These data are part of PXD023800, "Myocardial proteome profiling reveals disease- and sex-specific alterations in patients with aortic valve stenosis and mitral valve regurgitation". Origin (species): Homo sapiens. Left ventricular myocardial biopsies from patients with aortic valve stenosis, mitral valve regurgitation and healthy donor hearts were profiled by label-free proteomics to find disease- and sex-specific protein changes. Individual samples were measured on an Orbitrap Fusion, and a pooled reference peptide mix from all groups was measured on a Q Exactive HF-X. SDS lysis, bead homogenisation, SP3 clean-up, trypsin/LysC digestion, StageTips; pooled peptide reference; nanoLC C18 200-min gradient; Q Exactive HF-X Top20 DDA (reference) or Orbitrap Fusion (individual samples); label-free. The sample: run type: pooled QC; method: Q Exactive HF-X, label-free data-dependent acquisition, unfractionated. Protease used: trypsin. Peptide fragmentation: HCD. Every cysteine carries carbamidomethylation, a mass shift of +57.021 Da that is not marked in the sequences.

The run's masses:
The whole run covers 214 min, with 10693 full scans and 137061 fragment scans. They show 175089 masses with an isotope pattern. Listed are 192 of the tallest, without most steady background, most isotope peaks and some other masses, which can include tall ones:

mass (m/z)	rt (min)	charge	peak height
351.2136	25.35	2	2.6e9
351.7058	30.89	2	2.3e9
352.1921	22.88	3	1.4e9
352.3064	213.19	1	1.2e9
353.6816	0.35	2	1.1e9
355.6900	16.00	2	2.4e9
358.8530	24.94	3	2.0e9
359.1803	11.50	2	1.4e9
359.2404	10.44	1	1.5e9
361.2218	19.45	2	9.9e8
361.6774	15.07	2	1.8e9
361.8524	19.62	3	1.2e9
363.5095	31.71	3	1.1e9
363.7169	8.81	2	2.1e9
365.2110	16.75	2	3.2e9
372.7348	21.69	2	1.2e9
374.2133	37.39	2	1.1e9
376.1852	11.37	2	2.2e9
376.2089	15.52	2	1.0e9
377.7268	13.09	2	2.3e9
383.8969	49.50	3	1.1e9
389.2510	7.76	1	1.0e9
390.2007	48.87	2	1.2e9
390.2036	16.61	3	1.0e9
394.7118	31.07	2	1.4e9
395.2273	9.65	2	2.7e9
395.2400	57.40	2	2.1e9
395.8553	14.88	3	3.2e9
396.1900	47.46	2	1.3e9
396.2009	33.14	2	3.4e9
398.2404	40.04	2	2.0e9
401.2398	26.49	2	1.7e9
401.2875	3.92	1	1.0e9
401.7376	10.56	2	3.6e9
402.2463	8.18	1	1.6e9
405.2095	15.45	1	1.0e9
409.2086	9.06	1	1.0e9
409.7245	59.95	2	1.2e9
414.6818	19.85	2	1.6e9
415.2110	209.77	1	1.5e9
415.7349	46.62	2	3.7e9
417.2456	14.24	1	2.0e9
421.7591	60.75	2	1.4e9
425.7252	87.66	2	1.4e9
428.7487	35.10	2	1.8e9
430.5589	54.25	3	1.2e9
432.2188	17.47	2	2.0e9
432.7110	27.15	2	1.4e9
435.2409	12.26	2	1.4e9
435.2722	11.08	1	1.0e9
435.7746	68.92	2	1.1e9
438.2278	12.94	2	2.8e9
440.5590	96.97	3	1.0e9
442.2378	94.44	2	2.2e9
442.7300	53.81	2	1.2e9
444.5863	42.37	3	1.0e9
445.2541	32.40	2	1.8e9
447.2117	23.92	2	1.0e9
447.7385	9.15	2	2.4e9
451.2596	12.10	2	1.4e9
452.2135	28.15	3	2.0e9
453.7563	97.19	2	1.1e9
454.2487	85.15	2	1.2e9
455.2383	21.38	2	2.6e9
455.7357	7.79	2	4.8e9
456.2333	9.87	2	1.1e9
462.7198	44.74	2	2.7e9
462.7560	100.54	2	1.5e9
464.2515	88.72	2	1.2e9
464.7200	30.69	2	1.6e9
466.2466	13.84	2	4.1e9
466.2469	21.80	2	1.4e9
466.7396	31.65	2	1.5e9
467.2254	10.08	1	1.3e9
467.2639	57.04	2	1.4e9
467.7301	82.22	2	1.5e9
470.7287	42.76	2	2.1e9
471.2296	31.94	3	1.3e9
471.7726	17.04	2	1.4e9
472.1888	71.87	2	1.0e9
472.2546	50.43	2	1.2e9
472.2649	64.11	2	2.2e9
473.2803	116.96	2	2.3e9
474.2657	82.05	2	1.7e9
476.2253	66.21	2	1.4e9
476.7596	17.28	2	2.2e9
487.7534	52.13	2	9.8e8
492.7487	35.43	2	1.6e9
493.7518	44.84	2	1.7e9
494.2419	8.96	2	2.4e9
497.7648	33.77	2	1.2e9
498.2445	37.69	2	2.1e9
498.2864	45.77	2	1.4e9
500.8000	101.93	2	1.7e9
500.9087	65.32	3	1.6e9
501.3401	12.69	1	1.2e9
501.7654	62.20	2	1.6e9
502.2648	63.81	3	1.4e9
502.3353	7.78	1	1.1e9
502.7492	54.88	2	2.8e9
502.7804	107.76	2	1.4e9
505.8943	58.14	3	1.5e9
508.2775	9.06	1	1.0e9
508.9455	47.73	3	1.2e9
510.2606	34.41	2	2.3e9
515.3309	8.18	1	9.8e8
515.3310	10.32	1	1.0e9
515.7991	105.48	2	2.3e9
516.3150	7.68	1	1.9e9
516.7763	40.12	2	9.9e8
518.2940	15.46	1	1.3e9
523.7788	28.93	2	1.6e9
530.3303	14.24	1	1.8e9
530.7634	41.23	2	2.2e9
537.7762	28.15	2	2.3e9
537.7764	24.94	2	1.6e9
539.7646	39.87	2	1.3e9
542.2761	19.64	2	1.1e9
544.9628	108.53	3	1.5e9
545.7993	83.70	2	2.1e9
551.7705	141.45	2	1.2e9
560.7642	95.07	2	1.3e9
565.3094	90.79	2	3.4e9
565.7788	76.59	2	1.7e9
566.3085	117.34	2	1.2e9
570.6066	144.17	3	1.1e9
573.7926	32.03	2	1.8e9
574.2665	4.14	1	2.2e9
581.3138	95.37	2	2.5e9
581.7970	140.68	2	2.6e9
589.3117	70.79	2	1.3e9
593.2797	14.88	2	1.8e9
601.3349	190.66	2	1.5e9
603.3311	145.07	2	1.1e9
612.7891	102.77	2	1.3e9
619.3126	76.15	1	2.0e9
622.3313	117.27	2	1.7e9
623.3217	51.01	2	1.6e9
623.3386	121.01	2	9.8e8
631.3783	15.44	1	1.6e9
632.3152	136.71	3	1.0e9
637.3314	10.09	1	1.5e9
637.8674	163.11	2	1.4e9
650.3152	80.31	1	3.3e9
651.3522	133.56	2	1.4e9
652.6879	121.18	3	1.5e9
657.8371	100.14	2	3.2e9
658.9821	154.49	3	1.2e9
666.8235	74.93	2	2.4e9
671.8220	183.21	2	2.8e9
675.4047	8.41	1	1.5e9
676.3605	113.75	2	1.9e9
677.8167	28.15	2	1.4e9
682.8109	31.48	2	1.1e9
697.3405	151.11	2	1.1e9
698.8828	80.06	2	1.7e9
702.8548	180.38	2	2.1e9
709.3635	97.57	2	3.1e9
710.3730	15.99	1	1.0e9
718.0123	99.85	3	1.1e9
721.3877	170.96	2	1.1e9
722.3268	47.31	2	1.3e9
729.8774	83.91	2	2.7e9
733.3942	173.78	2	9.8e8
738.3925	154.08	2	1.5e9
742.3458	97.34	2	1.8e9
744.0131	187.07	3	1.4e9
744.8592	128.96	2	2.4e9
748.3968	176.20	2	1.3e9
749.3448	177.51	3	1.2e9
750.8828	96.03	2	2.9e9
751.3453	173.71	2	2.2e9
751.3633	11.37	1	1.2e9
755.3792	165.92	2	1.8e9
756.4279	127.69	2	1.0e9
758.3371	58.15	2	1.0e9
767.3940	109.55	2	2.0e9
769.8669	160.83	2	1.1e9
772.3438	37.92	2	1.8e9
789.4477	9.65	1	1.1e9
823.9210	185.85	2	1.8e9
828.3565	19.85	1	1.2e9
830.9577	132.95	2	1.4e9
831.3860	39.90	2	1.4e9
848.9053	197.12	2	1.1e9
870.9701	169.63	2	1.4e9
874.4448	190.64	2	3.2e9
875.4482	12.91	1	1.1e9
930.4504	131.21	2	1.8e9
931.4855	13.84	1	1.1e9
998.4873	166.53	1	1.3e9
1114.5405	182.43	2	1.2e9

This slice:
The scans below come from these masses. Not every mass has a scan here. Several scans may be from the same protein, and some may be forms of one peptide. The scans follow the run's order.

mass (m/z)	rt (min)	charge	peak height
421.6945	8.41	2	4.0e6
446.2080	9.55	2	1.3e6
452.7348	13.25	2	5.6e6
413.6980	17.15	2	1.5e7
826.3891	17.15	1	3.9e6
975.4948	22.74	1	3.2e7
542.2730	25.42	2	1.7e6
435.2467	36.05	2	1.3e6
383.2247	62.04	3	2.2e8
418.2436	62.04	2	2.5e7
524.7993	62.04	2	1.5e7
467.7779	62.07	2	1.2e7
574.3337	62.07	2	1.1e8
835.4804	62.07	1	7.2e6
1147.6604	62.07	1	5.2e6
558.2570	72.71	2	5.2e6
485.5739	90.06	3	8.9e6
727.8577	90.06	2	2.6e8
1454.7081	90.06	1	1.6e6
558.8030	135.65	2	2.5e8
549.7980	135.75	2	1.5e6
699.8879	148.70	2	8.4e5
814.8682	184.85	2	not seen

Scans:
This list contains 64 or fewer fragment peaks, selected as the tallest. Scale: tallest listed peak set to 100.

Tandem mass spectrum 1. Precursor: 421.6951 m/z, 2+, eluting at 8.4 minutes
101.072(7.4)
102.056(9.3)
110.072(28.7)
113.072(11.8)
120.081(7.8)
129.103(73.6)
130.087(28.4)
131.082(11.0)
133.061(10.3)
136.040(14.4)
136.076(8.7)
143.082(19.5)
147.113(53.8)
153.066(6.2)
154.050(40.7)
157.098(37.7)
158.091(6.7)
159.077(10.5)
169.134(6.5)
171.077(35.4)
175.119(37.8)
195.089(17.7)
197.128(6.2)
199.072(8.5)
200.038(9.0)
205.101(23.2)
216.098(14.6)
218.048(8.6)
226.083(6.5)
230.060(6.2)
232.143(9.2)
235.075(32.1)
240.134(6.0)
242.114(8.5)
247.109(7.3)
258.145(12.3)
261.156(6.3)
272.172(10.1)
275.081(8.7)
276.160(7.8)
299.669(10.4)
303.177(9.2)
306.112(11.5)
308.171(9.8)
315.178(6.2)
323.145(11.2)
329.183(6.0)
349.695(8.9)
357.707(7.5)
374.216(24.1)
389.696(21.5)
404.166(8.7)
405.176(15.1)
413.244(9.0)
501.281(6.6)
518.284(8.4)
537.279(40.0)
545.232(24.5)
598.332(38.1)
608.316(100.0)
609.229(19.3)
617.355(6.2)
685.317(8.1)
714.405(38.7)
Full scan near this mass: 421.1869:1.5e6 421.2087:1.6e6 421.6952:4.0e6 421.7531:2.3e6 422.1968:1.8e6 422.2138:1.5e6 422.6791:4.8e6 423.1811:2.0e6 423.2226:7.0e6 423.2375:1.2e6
Proposed peptides: {"SM[+15.9949]AYAGAR": "99%"}
Peak annotations: [(136.08, "imm(Y)"), (158.09, "y1-NH3"), (171.08, "b2-CH4SO"), (175.12, "y1"), (235.08, "b2"), (242.11, "b3-CH4SO"), (303.18, "y3"), (306.11, "b3"), (374.22, "y4"), (389.70, "prec-CH4SO++"), (405.18, "b4-CH4SO"), (537.28, "y5"), (608.32, "y6")]

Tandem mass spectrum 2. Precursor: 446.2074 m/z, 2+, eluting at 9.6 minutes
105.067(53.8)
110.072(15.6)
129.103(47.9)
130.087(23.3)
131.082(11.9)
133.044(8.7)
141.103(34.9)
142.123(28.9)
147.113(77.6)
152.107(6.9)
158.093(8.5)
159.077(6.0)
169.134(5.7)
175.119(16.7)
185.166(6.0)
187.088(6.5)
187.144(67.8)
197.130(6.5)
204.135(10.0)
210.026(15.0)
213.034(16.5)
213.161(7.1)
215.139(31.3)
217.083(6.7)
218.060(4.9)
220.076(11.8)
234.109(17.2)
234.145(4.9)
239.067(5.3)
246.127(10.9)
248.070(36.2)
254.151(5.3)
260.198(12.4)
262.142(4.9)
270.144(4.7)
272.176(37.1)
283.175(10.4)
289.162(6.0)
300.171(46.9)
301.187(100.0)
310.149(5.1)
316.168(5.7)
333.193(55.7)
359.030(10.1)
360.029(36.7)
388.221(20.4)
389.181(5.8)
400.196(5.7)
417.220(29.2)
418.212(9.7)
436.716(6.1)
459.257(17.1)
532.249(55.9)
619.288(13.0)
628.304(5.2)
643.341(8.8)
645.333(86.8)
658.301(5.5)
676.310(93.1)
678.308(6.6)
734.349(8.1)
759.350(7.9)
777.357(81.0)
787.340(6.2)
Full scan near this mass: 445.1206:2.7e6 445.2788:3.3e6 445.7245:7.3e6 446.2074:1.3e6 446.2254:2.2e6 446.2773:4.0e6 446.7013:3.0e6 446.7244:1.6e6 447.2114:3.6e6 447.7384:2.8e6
Proposed peptides: not identified
Some peaks fit a peptide that may have been co-isolated: ITGCASPGK [z=2] - y1 147.11, y2 204.14, b2 215.14, y3 301.19, y4 388.22, y5 459.26, y6 619.29, y7 676.31, y8 777.36

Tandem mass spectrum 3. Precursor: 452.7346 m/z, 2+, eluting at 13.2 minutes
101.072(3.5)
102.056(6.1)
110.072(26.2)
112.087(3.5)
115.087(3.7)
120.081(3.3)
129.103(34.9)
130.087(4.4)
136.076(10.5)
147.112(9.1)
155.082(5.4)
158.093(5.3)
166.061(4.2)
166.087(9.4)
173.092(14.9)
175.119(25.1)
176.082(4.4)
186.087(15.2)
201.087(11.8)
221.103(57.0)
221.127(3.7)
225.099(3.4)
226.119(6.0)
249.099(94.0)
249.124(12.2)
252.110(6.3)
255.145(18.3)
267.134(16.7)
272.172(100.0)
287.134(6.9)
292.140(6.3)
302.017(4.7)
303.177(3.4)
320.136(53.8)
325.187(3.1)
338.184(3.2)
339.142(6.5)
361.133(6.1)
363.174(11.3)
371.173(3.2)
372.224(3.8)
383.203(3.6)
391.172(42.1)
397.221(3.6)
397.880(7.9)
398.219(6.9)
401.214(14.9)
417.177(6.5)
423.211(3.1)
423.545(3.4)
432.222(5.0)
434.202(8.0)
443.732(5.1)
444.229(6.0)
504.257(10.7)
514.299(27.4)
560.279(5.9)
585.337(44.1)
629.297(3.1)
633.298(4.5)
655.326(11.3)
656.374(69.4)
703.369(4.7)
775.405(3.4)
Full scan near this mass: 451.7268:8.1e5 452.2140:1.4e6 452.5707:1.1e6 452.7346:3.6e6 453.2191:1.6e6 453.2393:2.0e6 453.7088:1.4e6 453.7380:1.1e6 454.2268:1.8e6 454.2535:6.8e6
Proposed peptides: no reliable match

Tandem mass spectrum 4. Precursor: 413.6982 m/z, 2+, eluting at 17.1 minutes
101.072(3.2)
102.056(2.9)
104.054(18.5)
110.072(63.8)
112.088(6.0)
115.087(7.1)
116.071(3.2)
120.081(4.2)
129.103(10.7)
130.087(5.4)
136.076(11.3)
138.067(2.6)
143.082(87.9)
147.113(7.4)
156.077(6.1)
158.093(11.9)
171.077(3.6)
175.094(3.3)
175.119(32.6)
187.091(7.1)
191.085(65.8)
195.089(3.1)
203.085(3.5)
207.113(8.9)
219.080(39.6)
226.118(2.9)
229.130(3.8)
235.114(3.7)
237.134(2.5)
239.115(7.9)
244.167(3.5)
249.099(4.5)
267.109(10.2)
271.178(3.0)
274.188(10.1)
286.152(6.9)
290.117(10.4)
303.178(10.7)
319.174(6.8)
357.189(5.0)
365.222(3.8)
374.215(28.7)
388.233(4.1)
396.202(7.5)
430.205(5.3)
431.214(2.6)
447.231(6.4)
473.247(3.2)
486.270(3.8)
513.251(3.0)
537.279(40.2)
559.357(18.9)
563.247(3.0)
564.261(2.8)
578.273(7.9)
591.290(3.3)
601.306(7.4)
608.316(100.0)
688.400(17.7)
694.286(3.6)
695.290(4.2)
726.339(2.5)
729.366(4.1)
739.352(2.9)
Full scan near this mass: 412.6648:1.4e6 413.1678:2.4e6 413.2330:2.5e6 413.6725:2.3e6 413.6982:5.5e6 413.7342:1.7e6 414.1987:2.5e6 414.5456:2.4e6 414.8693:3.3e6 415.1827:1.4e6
Relative to scan 1, the neutral mass is about 15.99 Da lighter. Recurring here: scan 1's y1, y3, y4, y5 and y6. Moved by the same mass: scan 1's b2 to 219.08, b3 to 290.12.
Proposed peptides: {"SMAYAGAR": "99%"}
Peak annotations: [(104.05, "imm(M)"), (112.09, "imm(R-NH3)"), (136.08, "imm(Y)"), (158.09, "y1-NH3"), (175.12, "y1"), (191.09, "a2"), (203.09, "int(MA)"), (219.08, "b2"), (229.13, "y2-NH3"), (286.15, "y3-NH3"), (290.12, "b3"), (303.18, "y3"), (357.19, "y4-NH3"), (374.22, "y4"), (537.28, "y5"), (591.29, "y6-NH3"), (608.32, "y6"), (739.35, "y7")]

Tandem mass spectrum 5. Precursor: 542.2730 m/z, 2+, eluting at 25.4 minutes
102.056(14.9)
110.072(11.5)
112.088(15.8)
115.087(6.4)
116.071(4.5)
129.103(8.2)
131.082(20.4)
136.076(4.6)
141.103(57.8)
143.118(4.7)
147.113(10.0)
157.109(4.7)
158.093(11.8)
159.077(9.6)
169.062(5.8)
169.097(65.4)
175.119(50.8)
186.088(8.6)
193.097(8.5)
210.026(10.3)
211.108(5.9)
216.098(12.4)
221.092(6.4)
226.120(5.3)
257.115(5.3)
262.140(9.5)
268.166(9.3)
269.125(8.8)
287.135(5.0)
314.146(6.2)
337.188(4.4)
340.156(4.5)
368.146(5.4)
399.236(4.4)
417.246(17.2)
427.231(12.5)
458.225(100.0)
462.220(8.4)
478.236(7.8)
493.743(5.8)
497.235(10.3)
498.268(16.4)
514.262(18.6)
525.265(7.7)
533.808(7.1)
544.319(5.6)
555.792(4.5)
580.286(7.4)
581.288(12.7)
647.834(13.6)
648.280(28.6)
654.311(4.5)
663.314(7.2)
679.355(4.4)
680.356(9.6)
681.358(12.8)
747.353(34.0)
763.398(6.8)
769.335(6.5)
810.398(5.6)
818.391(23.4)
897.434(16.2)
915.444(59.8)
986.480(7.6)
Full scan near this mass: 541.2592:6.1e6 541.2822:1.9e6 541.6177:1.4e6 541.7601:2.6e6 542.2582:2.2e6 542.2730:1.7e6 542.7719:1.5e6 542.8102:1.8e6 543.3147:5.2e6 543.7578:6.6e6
Proposed peptides: no peptide assigned

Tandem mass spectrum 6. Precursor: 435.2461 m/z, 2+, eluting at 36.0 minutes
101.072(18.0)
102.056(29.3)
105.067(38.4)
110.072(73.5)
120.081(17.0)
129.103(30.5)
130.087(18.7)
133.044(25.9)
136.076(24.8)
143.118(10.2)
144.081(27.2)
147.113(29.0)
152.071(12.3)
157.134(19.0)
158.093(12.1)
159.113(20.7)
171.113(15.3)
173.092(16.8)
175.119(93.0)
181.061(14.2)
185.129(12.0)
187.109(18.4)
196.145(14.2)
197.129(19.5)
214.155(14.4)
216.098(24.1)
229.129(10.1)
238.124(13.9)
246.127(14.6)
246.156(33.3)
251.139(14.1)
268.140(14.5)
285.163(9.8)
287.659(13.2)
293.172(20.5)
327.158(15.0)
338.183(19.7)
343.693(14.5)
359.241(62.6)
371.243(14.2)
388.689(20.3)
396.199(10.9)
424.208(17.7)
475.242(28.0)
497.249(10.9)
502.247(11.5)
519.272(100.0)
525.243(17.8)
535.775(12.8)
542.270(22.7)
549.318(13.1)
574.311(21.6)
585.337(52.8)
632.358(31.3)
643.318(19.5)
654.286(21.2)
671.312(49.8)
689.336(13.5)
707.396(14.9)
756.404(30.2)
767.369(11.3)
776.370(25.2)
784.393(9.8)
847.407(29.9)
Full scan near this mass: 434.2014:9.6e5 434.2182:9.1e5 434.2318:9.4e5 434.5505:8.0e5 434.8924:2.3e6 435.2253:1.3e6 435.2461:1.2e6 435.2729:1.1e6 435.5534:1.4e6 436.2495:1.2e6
Proposed peptides: {"LGNPEIAR": "99%"}
Peak annotations: [(102.06, "imm(E)"), (143.12, "a2"), (158.09, "y1-NH3"), (171.11, "b2"), (175.12, "y1"), (229.13, "y2-NH3"), (246.16, "y2"), (293.17, "y5++"), (359.24, "y3"), (585.34, "y5"), (756.40, "y7")]
Another precursor seems to contribute: SQQLASDVHYR [z=3] - b2 216.10, y2 338.18, y3 475.24, y4 574.31, y5 689.34, y6 776.37, y7 847.41

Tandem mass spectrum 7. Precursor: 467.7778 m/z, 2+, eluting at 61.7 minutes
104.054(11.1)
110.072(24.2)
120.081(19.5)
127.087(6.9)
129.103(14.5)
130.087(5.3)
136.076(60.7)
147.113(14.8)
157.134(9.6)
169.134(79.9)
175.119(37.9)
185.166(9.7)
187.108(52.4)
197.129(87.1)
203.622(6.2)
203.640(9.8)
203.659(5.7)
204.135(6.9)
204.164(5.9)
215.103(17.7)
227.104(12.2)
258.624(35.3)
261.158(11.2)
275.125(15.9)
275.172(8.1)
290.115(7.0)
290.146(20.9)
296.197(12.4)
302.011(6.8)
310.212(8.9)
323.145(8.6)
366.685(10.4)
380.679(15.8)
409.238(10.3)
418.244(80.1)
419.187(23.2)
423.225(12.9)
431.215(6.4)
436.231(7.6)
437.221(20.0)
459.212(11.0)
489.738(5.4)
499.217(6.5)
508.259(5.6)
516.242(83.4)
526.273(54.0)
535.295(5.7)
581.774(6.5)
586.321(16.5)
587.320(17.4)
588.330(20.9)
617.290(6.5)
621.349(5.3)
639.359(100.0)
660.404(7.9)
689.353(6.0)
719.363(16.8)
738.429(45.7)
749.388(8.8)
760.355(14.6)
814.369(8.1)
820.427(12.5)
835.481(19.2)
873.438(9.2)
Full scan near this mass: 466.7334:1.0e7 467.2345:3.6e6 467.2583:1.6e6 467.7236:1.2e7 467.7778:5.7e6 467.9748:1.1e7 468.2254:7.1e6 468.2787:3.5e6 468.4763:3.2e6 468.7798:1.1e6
Proposed peptides: {"VPVIGGHAGK": "99%"}
Peak annotations: [(110.07, "imm(H)"), (129.10, "y1-H2O"), (130.09, "y1-NH3"), (147.11, "y1"), (169.13, "a2"), (187.11, "y2-NH3"), (197.13, "b2"), (204.14, "y2"), (275.17, "y3"), (296.20, "b3"), (310.21, "int(PVI)"), (323.15, "int(GGHA)"), (418.24, "y9++"), (526.27, "y6"), (639.36, "y7"), (738.43, "y8"), (835.48, "y9")]

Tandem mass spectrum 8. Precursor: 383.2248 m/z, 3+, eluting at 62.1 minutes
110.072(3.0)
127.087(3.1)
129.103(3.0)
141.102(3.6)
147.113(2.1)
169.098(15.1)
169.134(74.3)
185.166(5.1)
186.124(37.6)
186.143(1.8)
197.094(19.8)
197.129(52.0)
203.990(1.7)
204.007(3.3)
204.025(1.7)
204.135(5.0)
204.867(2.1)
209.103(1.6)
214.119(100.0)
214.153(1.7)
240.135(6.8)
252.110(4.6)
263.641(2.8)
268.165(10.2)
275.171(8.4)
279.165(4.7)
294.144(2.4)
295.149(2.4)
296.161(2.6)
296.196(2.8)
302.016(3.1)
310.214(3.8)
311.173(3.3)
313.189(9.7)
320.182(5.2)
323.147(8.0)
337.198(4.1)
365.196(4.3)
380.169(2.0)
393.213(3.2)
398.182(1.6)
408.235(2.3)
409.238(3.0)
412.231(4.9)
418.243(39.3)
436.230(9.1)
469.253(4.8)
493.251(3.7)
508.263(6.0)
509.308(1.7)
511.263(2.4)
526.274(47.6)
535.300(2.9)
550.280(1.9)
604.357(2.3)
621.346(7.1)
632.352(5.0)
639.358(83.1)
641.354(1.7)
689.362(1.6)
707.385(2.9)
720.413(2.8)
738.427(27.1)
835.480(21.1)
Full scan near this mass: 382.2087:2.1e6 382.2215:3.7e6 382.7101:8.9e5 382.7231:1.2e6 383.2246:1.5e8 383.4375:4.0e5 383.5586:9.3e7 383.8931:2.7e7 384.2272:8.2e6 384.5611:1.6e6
Compared with scan 7, the neutral mass is about 213.11 Da heavier. The two peak together, so the shorter may have broken off the longer in the ion source. Shared peaks include scan 7's y1, y2, y3, y6, y7, y8, y9 and y9++. Shifted by that mass: that scan's b3 to 509.31 (b5 here).
Proposed peptides: {"VNVPVIGGHAGK": "99%"}
Peak annotations: [(110.07, "imm(H)"), (129.10, "y1-H2O"), (147.11, "y1"), (169.13, "int(VP-CO)"), (186.12, "a2"), (197.09, "b2-NH3"), (197.13, "int(VP)"), (204.14, "y2"), (209.10, "int(HA)"), (214.12, "b2"), (252.11, "int(GGH)"), (263.64, "y6++"), (275.17, "y3"), (279.17, "y9+++"), (296.16, "b3-NH3"), (296.20, "int(VPV)"), (310.21, "int(PVI)"), (311.17, "int(NVP)"), (313.19, "b3"), (320.18, "y7++"), (323.15, "int(GGHA)"), (365.20, "int(IGGH)"), (393.21, "b4-NH3"), (412.23, "y4"), (418.24, "y9++"), (469.25, "y5"), (509.31, "b5"), (526.27, "y6"), (639.36, "y7"), (738.43, "y8"), (835.48, "y9")]

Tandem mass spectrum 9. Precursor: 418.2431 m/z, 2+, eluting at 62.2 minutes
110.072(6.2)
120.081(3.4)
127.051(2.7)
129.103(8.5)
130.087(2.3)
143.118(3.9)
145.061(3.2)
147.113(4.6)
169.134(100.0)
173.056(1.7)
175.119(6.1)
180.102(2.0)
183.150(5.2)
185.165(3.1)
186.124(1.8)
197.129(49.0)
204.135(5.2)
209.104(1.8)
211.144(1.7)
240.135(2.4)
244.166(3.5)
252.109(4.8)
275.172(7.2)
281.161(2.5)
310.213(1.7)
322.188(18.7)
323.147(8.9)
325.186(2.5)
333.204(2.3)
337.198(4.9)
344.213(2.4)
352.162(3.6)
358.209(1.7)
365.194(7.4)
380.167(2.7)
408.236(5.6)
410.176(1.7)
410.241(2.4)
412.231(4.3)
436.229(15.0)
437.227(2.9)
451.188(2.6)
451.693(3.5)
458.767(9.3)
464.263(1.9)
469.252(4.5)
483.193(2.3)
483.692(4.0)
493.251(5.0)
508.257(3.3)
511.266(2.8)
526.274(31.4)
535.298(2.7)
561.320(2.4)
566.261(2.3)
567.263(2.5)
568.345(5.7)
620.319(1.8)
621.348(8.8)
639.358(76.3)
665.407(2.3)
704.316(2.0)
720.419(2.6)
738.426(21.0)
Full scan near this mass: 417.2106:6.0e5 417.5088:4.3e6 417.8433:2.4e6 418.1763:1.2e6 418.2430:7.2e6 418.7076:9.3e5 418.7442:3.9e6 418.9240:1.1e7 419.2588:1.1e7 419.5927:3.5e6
Relative to scan 7, this peptide measures about 99.07 Da lighter. The two peak together, so the shorter may have broken off the longer in the ion source. The peaks in common include that scan's y1, y2, y3, y6, y7 and y8. Moved by the same mass: scan 7's b3 to 197.13 (b2 here).
Proposed peptides: {"PVIGGHAGK": "99%"}
Peak annotations: [(110.07, "imm(H)"), (129.10, "y1-H2O"), (130.09, "y1-NH3"), (147.11, "y1"), (169.13, "a2"), (186.12, "y2-H2O"), (197.13, "b2"), (204.14, "y2"), (209.10, "int(HA)"), (252.11, "int(GGH)"), (275.17, "y3"), (281.16, "b6++"), (310.21, "b3"), (323.15, "int(GGHA)"), (365.19, "int(IGGH)"), (412.23, "y4"), (469.25, "y5"), (526.27, "y6"), (561.32, "b6"), (639.36, "y7"), (738.43, "y8")]

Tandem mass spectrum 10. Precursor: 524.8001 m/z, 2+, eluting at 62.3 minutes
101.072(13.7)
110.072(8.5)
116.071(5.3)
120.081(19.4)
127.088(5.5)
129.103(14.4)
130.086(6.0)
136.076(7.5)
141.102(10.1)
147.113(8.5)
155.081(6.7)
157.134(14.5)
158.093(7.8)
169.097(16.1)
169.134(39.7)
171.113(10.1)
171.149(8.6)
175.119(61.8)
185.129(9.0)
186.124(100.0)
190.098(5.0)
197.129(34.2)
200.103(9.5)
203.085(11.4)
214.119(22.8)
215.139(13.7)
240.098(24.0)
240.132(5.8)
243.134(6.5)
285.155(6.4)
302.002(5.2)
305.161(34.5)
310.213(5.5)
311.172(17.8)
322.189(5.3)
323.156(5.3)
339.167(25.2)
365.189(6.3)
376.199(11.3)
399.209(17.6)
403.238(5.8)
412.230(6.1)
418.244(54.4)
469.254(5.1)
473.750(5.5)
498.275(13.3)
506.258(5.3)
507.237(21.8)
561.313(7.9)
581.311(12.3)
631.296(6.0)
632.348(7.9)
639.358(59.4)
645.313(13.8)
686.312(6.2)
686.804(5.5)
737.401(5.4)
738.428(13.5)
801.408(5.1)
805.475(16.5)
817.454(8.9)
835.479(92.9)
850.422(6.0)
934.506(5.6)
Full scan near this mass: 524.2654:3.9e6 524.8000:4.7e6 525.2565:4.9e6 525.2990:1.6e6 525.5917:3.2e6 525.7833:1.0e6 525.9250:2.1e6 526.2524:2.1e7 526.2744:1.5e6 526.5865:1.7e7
Against scan 8, the neutral mass is about 99.07 Da lighter. The two peak together, so the shorter may have broken off the longer in the ion source. Recurring here: scan 8's y1, y4, y5, y7, y8, y9 and y9++. Moved by the same mass: scan 8's b3 to 214.12 (b2 here).
Proposed peptides: {"NVPVIGGHAGK": "99%"}
Peak annotations: [(110.07, "imm(H)"), (129.10, "y1-H2O"), (130.09, "y1-NH3"), (147.11, "y1"), (186.12, "a2"), (214.12, "b2"), (310.21, "int(PVI)"), (311.17, "b3"), (412.23, "y4"), (418.24, "y9++"), (469.25, "y5"), (561.31, "int(PVIGGH)"), (639.36, "y7"), (738.43, "y8"), (835.48, "y9")]

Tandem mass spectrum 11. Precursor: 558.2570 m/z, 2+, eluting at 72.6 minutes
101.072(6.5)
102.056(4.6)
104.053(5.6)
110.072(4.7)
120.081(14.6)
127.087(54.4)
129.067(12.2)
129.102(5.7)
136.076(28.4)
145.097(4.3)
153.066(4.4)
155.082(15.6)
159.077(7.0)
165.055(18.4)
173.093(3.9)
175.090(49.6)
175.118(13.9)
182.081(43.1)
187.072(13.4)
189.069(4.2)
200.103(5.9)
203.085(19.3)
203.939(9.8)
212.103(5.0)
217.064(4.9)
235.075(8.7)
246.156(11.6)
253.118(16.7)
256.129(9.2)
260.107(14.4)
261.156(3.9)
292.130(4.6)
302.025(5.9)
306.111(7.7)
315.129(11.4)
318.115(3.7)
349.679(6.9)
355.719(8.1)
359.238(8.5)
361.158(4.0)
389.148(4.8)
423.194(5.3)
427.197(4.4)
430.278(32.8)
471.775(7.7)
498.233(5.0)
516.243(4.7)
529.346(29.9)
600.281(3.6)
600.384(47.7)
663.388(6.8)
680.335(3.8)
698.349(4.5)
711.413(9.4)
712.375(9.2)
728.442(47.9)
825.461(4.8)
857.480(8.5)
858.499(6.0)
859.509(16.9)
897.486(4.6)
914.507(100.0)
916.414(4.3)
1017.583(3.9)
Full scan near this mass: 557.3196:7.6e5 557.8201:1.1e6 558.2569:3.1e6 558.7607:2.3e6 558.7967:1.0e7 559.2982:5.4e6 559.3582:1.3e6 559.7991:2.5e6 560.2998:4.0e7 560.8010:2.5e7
Proposed peptides: {"AGAGSATLSM[+15.9949]AY": "70%"}
Peak annotations: [(101.07, "a2"), (104.05, "imm(M)"), (129.07, "b2"), (136.08, "imm(Y)"), (182.08, "y1"), (200.10, "b3"), (253.12, "y2"), (498.23, "b7-H2O"), (516.24, "b7"), (600.28, "y5"), (698.35, "b9-H2O"), (916.41, "y9")]

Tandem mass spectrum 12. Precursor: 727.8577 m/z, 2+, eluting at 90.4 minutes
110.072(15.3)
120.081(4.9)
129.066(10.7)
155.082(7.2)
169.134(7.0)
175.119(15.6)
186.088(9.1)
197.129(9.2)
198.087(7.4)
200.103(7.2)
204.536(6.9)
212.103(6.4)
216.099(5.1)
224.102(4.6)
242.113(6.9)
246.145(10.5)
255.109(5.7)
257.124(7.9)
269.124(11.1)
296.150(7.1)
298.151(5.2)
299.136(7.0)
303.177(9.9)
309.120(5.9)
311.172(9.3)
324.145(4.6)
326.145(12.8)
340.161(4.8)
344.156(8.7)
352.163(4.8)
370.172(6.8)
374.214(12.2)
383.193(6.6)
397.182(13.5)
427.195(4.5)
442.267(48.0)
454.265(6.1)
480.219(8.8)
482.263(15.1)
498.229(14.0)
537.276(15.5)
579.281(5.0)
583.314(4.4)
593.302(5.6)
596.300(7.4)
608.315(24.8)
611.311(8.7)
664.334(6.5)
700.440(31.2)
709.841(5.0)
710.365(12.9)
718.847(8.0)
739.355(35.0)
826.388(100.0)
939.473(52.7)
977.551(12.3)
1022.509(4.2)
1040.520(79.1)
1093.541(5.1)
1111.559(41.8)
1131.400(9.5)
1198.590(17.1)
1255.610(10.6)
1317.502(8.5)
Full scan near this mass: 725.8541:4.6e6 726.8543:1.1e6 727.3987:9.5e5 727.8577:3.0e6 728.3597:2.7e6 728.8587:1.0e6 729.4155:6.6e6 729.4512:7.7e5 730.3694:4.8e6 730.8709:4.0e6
Relative to scan 4, this peptide measures about 628.32 Da heavier. The peaks in common include scan 4's y1, y3, y4, y5, y6 and y7.
Proposed peptides: {"AGAGSATLSMAYAGAR": "99%"}
Peak annotations: [(129.07, "b2"), (175.12, "y1"), (186.09, "int(GAG)"), (198.09, "int(AGS-H2O)"), (200.10, "b3"), (216.10, "int(AGS)"), (257.12, "b4"), (303.18, "y3"), (326.15, "b5-H2O"), (344.16, "b5"), (374.21, "y4"), (397.18, "b6-H2O"), (498.23, "b7-H2O"), (537.28, "y5"), (608.32, "y6"), (611.31, "b8-H2O"), (718.85, "prec-H2O++"), (739.36, "y7"), (826.39, "y8"), (939.47, "y9"), (1022.51, "y10-H2O"), (1040.52, "y10"), (1093.54, "y11-H2O"), (1111.56, "y11"), (1198.59, "y12"), (1255.61, "y13")]

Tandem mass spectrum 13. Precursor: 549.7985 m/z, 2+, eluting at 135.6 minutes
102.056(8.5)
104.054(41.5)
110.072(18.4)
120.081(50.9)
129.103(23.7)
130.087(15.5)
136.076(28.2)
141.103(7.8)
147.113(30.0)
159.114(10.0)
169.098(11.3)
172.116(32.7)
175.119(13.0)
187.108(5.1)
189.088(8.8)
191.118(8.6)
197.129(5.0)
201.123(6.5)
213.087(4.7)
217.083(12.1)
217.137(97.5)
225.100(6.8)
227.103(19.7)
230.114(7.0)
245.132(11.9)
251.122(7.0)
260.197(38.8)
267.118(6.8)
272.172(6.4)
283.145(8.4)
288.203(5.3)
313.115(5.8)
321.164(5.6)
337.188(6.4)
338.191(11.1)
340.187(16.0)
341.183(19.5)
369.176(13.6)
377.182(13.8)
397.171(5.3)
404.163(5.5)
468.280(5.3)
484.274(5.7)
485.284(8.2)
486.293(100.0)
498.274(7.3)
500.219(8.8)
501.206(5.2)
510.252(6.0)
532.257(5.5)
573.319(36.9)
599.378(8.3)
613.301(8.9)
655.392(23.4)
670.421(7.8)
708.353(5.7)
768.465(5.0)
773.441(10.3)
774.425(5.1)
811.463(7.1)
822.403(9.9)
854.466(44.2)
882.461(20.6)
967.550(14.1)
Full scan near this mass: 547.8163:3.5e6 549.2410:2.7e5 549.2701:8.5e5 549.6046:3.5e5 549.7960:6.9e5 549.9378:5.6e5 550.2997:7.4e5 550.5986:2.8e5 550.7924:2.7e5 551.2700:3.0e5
Proposed peptides: {"MISD[-18.0106]AIPELK": "60%", "MIS[-18.0106]DAIPELK": "30%"}
Too few site-determining ions to place the modification firmly.
Peak annotations (top candidate): [(102.06, "imm(E)"), (104.05, "imm(M)"), (129.10, "y1-H2O"), (130.09, "y1-NH3"), (147.11, "y1"), (201.12, "int(IS)"), (217.14, "a2"), (227.10, "int(PE)"), (245.13, "b2"), (260.20, "y2"), (340.19, "int(IPE)"), (369.18, "int(ISD[-18.0106]A)"), (468.28, "y4-H2O"), (484.27, "y9++"), (486.29, "y4"), (500.22, "b5"), (599.38, "y5"), (613.30, "b6"), (670.42, "y6"), (854.47, "y8"), (967.55, "y9")]

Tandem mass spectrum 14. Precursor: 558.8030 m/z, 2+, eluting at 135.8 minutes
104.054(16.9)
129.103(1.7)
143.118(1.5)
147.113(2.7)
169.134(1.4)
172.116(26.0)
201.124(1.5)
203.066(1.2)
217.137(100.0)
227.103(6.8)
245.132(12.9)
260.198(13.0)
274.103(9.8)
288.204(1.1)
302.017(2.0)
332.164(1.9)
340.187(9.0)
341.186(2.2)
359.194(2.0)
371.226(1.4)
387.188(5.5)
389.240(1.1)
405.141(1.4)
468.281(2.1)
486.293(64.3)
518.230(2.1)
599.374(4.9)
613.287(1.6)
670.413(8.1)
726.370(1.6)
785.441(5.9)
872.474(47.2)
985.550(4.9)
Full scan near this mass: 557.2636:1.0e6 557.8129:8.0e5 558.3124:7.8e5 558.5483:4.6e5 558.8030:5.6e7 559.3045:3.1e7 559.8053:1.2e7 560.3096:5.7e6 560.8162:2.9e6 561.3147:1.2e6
Proposed peptides: {"MISDAIPELK": "99%"}
Peak annotations: [(104.05, "imm(M)"), (129.10, "y1-H2O"), (147.11, "y1"), (201.12, "int(IS)"), (203.07, "int(SD)"), (217.14, "a2"), (227.10, "int(PE)"), (245.13, "b2"), (260.20, "y2"), (274.10, "int(SDA)"), (332.16, "b3"), (340.19, "int(IPE)"), (371.23, "y3-H2O"), (387.19, "int(ISDA)"), (389.24, "y3"), (468.28, "y4-H2O"), (486.29, "y4"), (518.23, "b5"), (599.37, "y5"), (670.41, "y6"), (785.44, "y7"), (872.47, "y8"), (985.55, "y9")]

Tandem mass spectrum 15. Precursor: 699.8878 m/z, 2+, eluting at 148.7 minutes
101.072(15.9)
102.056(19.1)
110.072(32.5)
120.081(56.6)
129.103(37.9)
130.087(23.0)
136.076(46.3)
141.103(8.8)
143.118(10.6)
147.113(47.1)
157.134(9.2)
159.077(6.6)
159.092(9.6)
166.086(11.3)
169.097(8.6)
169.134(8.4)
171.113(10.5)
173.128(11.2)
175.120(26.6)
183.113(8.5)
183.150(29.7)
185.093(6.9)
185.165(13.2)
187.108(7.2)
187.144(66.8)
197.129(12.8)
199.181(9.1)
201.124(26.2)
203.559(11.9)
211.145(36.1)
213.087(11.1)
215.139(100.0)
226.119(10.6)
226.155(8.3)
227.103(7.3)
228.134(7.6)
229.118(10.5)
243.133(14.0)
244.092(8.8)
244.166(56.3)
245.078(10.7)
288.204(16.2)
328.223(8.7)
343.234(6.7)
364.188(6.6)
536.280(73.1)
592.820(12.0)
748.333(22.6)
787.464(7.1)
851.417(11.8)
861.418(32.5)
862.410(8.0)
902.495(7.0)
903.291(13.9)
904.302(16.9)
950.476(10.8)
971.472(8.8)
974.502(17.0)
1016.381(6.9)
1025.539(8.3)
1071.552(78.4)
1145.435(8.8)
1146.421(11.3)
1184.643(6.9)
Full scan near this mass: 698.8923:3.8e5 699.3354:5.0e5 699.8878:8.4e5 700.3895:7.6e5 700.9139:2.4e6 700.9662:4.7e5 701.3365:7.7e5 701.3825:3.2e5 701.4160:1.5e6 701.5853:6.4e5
Proposed peptides: {"TIIPLIS[+27.9949]QCTPK": "55%", "TIIPLISQCT[+27.9949]PK": "30%"}
Too few site-determining ions to place the modification firmly.
Peak annotations (top candidate): [(101.07, "imm(Q)"), (129.10, "y1-H2O"), (130.09, "y1-NH3"), (147.11, "y1"), (183.15, "int(IP-CO)"), (187.14, "a2"), (197.13, "b2-H2O"), (201.12, "int(IS[+27.9949]-CO)"), (211.15, "int(IP)"), (215.14, "b2"), (226.16, "y2-H2O"), (229.12, "int(IS[+27.9949])"), (244.09, "int(S[+27.9949]Q)"), (244.17, "y2"), (328.22, "b3"), (536.28, "y9++"), (592.82, "y10++"), (748.33, "y6"), (861.42, "y7"), (974.50, "y8"), (1071.55, "y9"), (1184.64, "y10")]

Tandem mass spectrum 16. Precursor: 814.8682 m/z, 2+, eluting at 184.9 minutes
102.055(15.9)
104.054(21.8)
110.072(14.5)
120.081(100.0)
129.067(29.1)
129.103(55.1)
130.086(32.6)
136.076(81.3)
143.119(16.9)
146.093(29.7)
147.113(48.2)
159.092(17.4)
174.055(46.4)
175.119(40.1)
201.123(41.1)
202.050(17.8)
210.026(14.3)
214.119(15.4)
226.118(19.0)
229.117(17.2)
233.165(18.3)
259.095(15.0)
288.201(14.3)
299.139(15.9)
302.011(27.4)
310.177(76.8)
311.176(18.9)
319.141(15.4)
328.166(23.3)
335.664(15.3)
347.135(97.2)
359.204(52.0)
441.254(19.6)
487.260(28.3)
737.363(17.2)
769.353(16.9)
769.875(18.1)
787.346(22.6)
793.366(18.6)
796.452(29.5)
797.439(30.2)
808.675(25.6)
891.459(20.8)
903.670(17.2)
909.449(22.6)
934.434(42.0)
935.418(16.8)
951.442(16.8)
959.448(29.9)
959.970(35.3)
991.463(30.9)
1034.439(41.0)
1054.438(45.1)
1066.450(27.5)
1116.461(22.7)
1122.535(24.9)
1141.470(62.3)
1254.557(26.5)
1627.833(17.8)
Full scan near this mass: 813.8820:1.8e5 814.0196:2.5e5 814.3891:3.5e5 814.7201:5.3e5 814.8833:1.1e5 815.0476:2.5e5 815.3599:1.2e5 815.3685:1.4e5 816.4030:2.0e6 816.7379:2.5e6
Proposed peptides: none found

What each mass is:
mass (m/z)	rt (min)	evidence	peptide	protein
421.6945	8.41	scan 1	SM[+15.9949]AYAGAR	MDH2
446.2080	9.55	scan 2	no label	-
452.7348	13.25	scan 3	no label	-
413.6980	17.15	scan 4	SMAYAGAR	MDH2
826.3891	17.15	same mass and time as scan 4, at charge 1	SMAYAGAR	MDH2
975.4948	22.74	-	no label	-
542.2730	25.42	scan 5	no label	-
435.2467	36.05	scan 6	LGNPEIAR	CDKN2C
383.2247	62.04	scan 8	VNVPVIGGHAGK	MDH2
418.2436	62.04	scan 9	PVIGGHAGK	MDH2
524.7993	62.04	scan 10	NVPVIGGHAGK	MDH2
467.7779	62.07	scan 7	VPVIGGHAGK	MDH2
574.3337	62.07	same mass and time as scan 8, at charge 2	VNVPVIGGHAGK	MDH2
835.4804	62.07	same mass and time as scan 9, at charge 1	PVIGGHAGK	MDH2
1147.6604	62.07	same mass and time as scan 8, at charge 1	VNVPVIGGHAGK	MDH2
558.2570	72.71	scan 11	AGAGSATLSM[+15.9949]AY (uncertain)	MDH2, if the peptide is right
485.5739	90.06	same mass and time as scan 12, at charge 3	AGAGSATLSMAYAGAR	MDH2
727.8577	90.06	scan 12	AGAGSATLSMAYAGAR	MDH2
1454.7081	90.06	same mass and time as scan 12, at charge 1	AGAGSATLSMAYAGAR	MDH2
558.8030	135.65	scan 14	MISDAIPELK	MDH2
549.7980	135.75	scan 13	MISD[-18.0106]AIPELK (site uncertain)	MDH2
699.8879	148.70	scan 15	TIIPLIS[+27.9949]QCTPK (site uncertain)	MDH2
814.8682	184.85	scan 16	no label	-

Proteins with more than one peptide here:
- Scans 1, 4, 7, 8, 9, 10, 12, 13, 14 and 15: 8 peptides of Malate dehydrogenase, mitochondrial (MDH2, P40926). These scans cover residues 192-215, 242-257 and 315-324 of its 338 residues. Scan 11 may belong here too.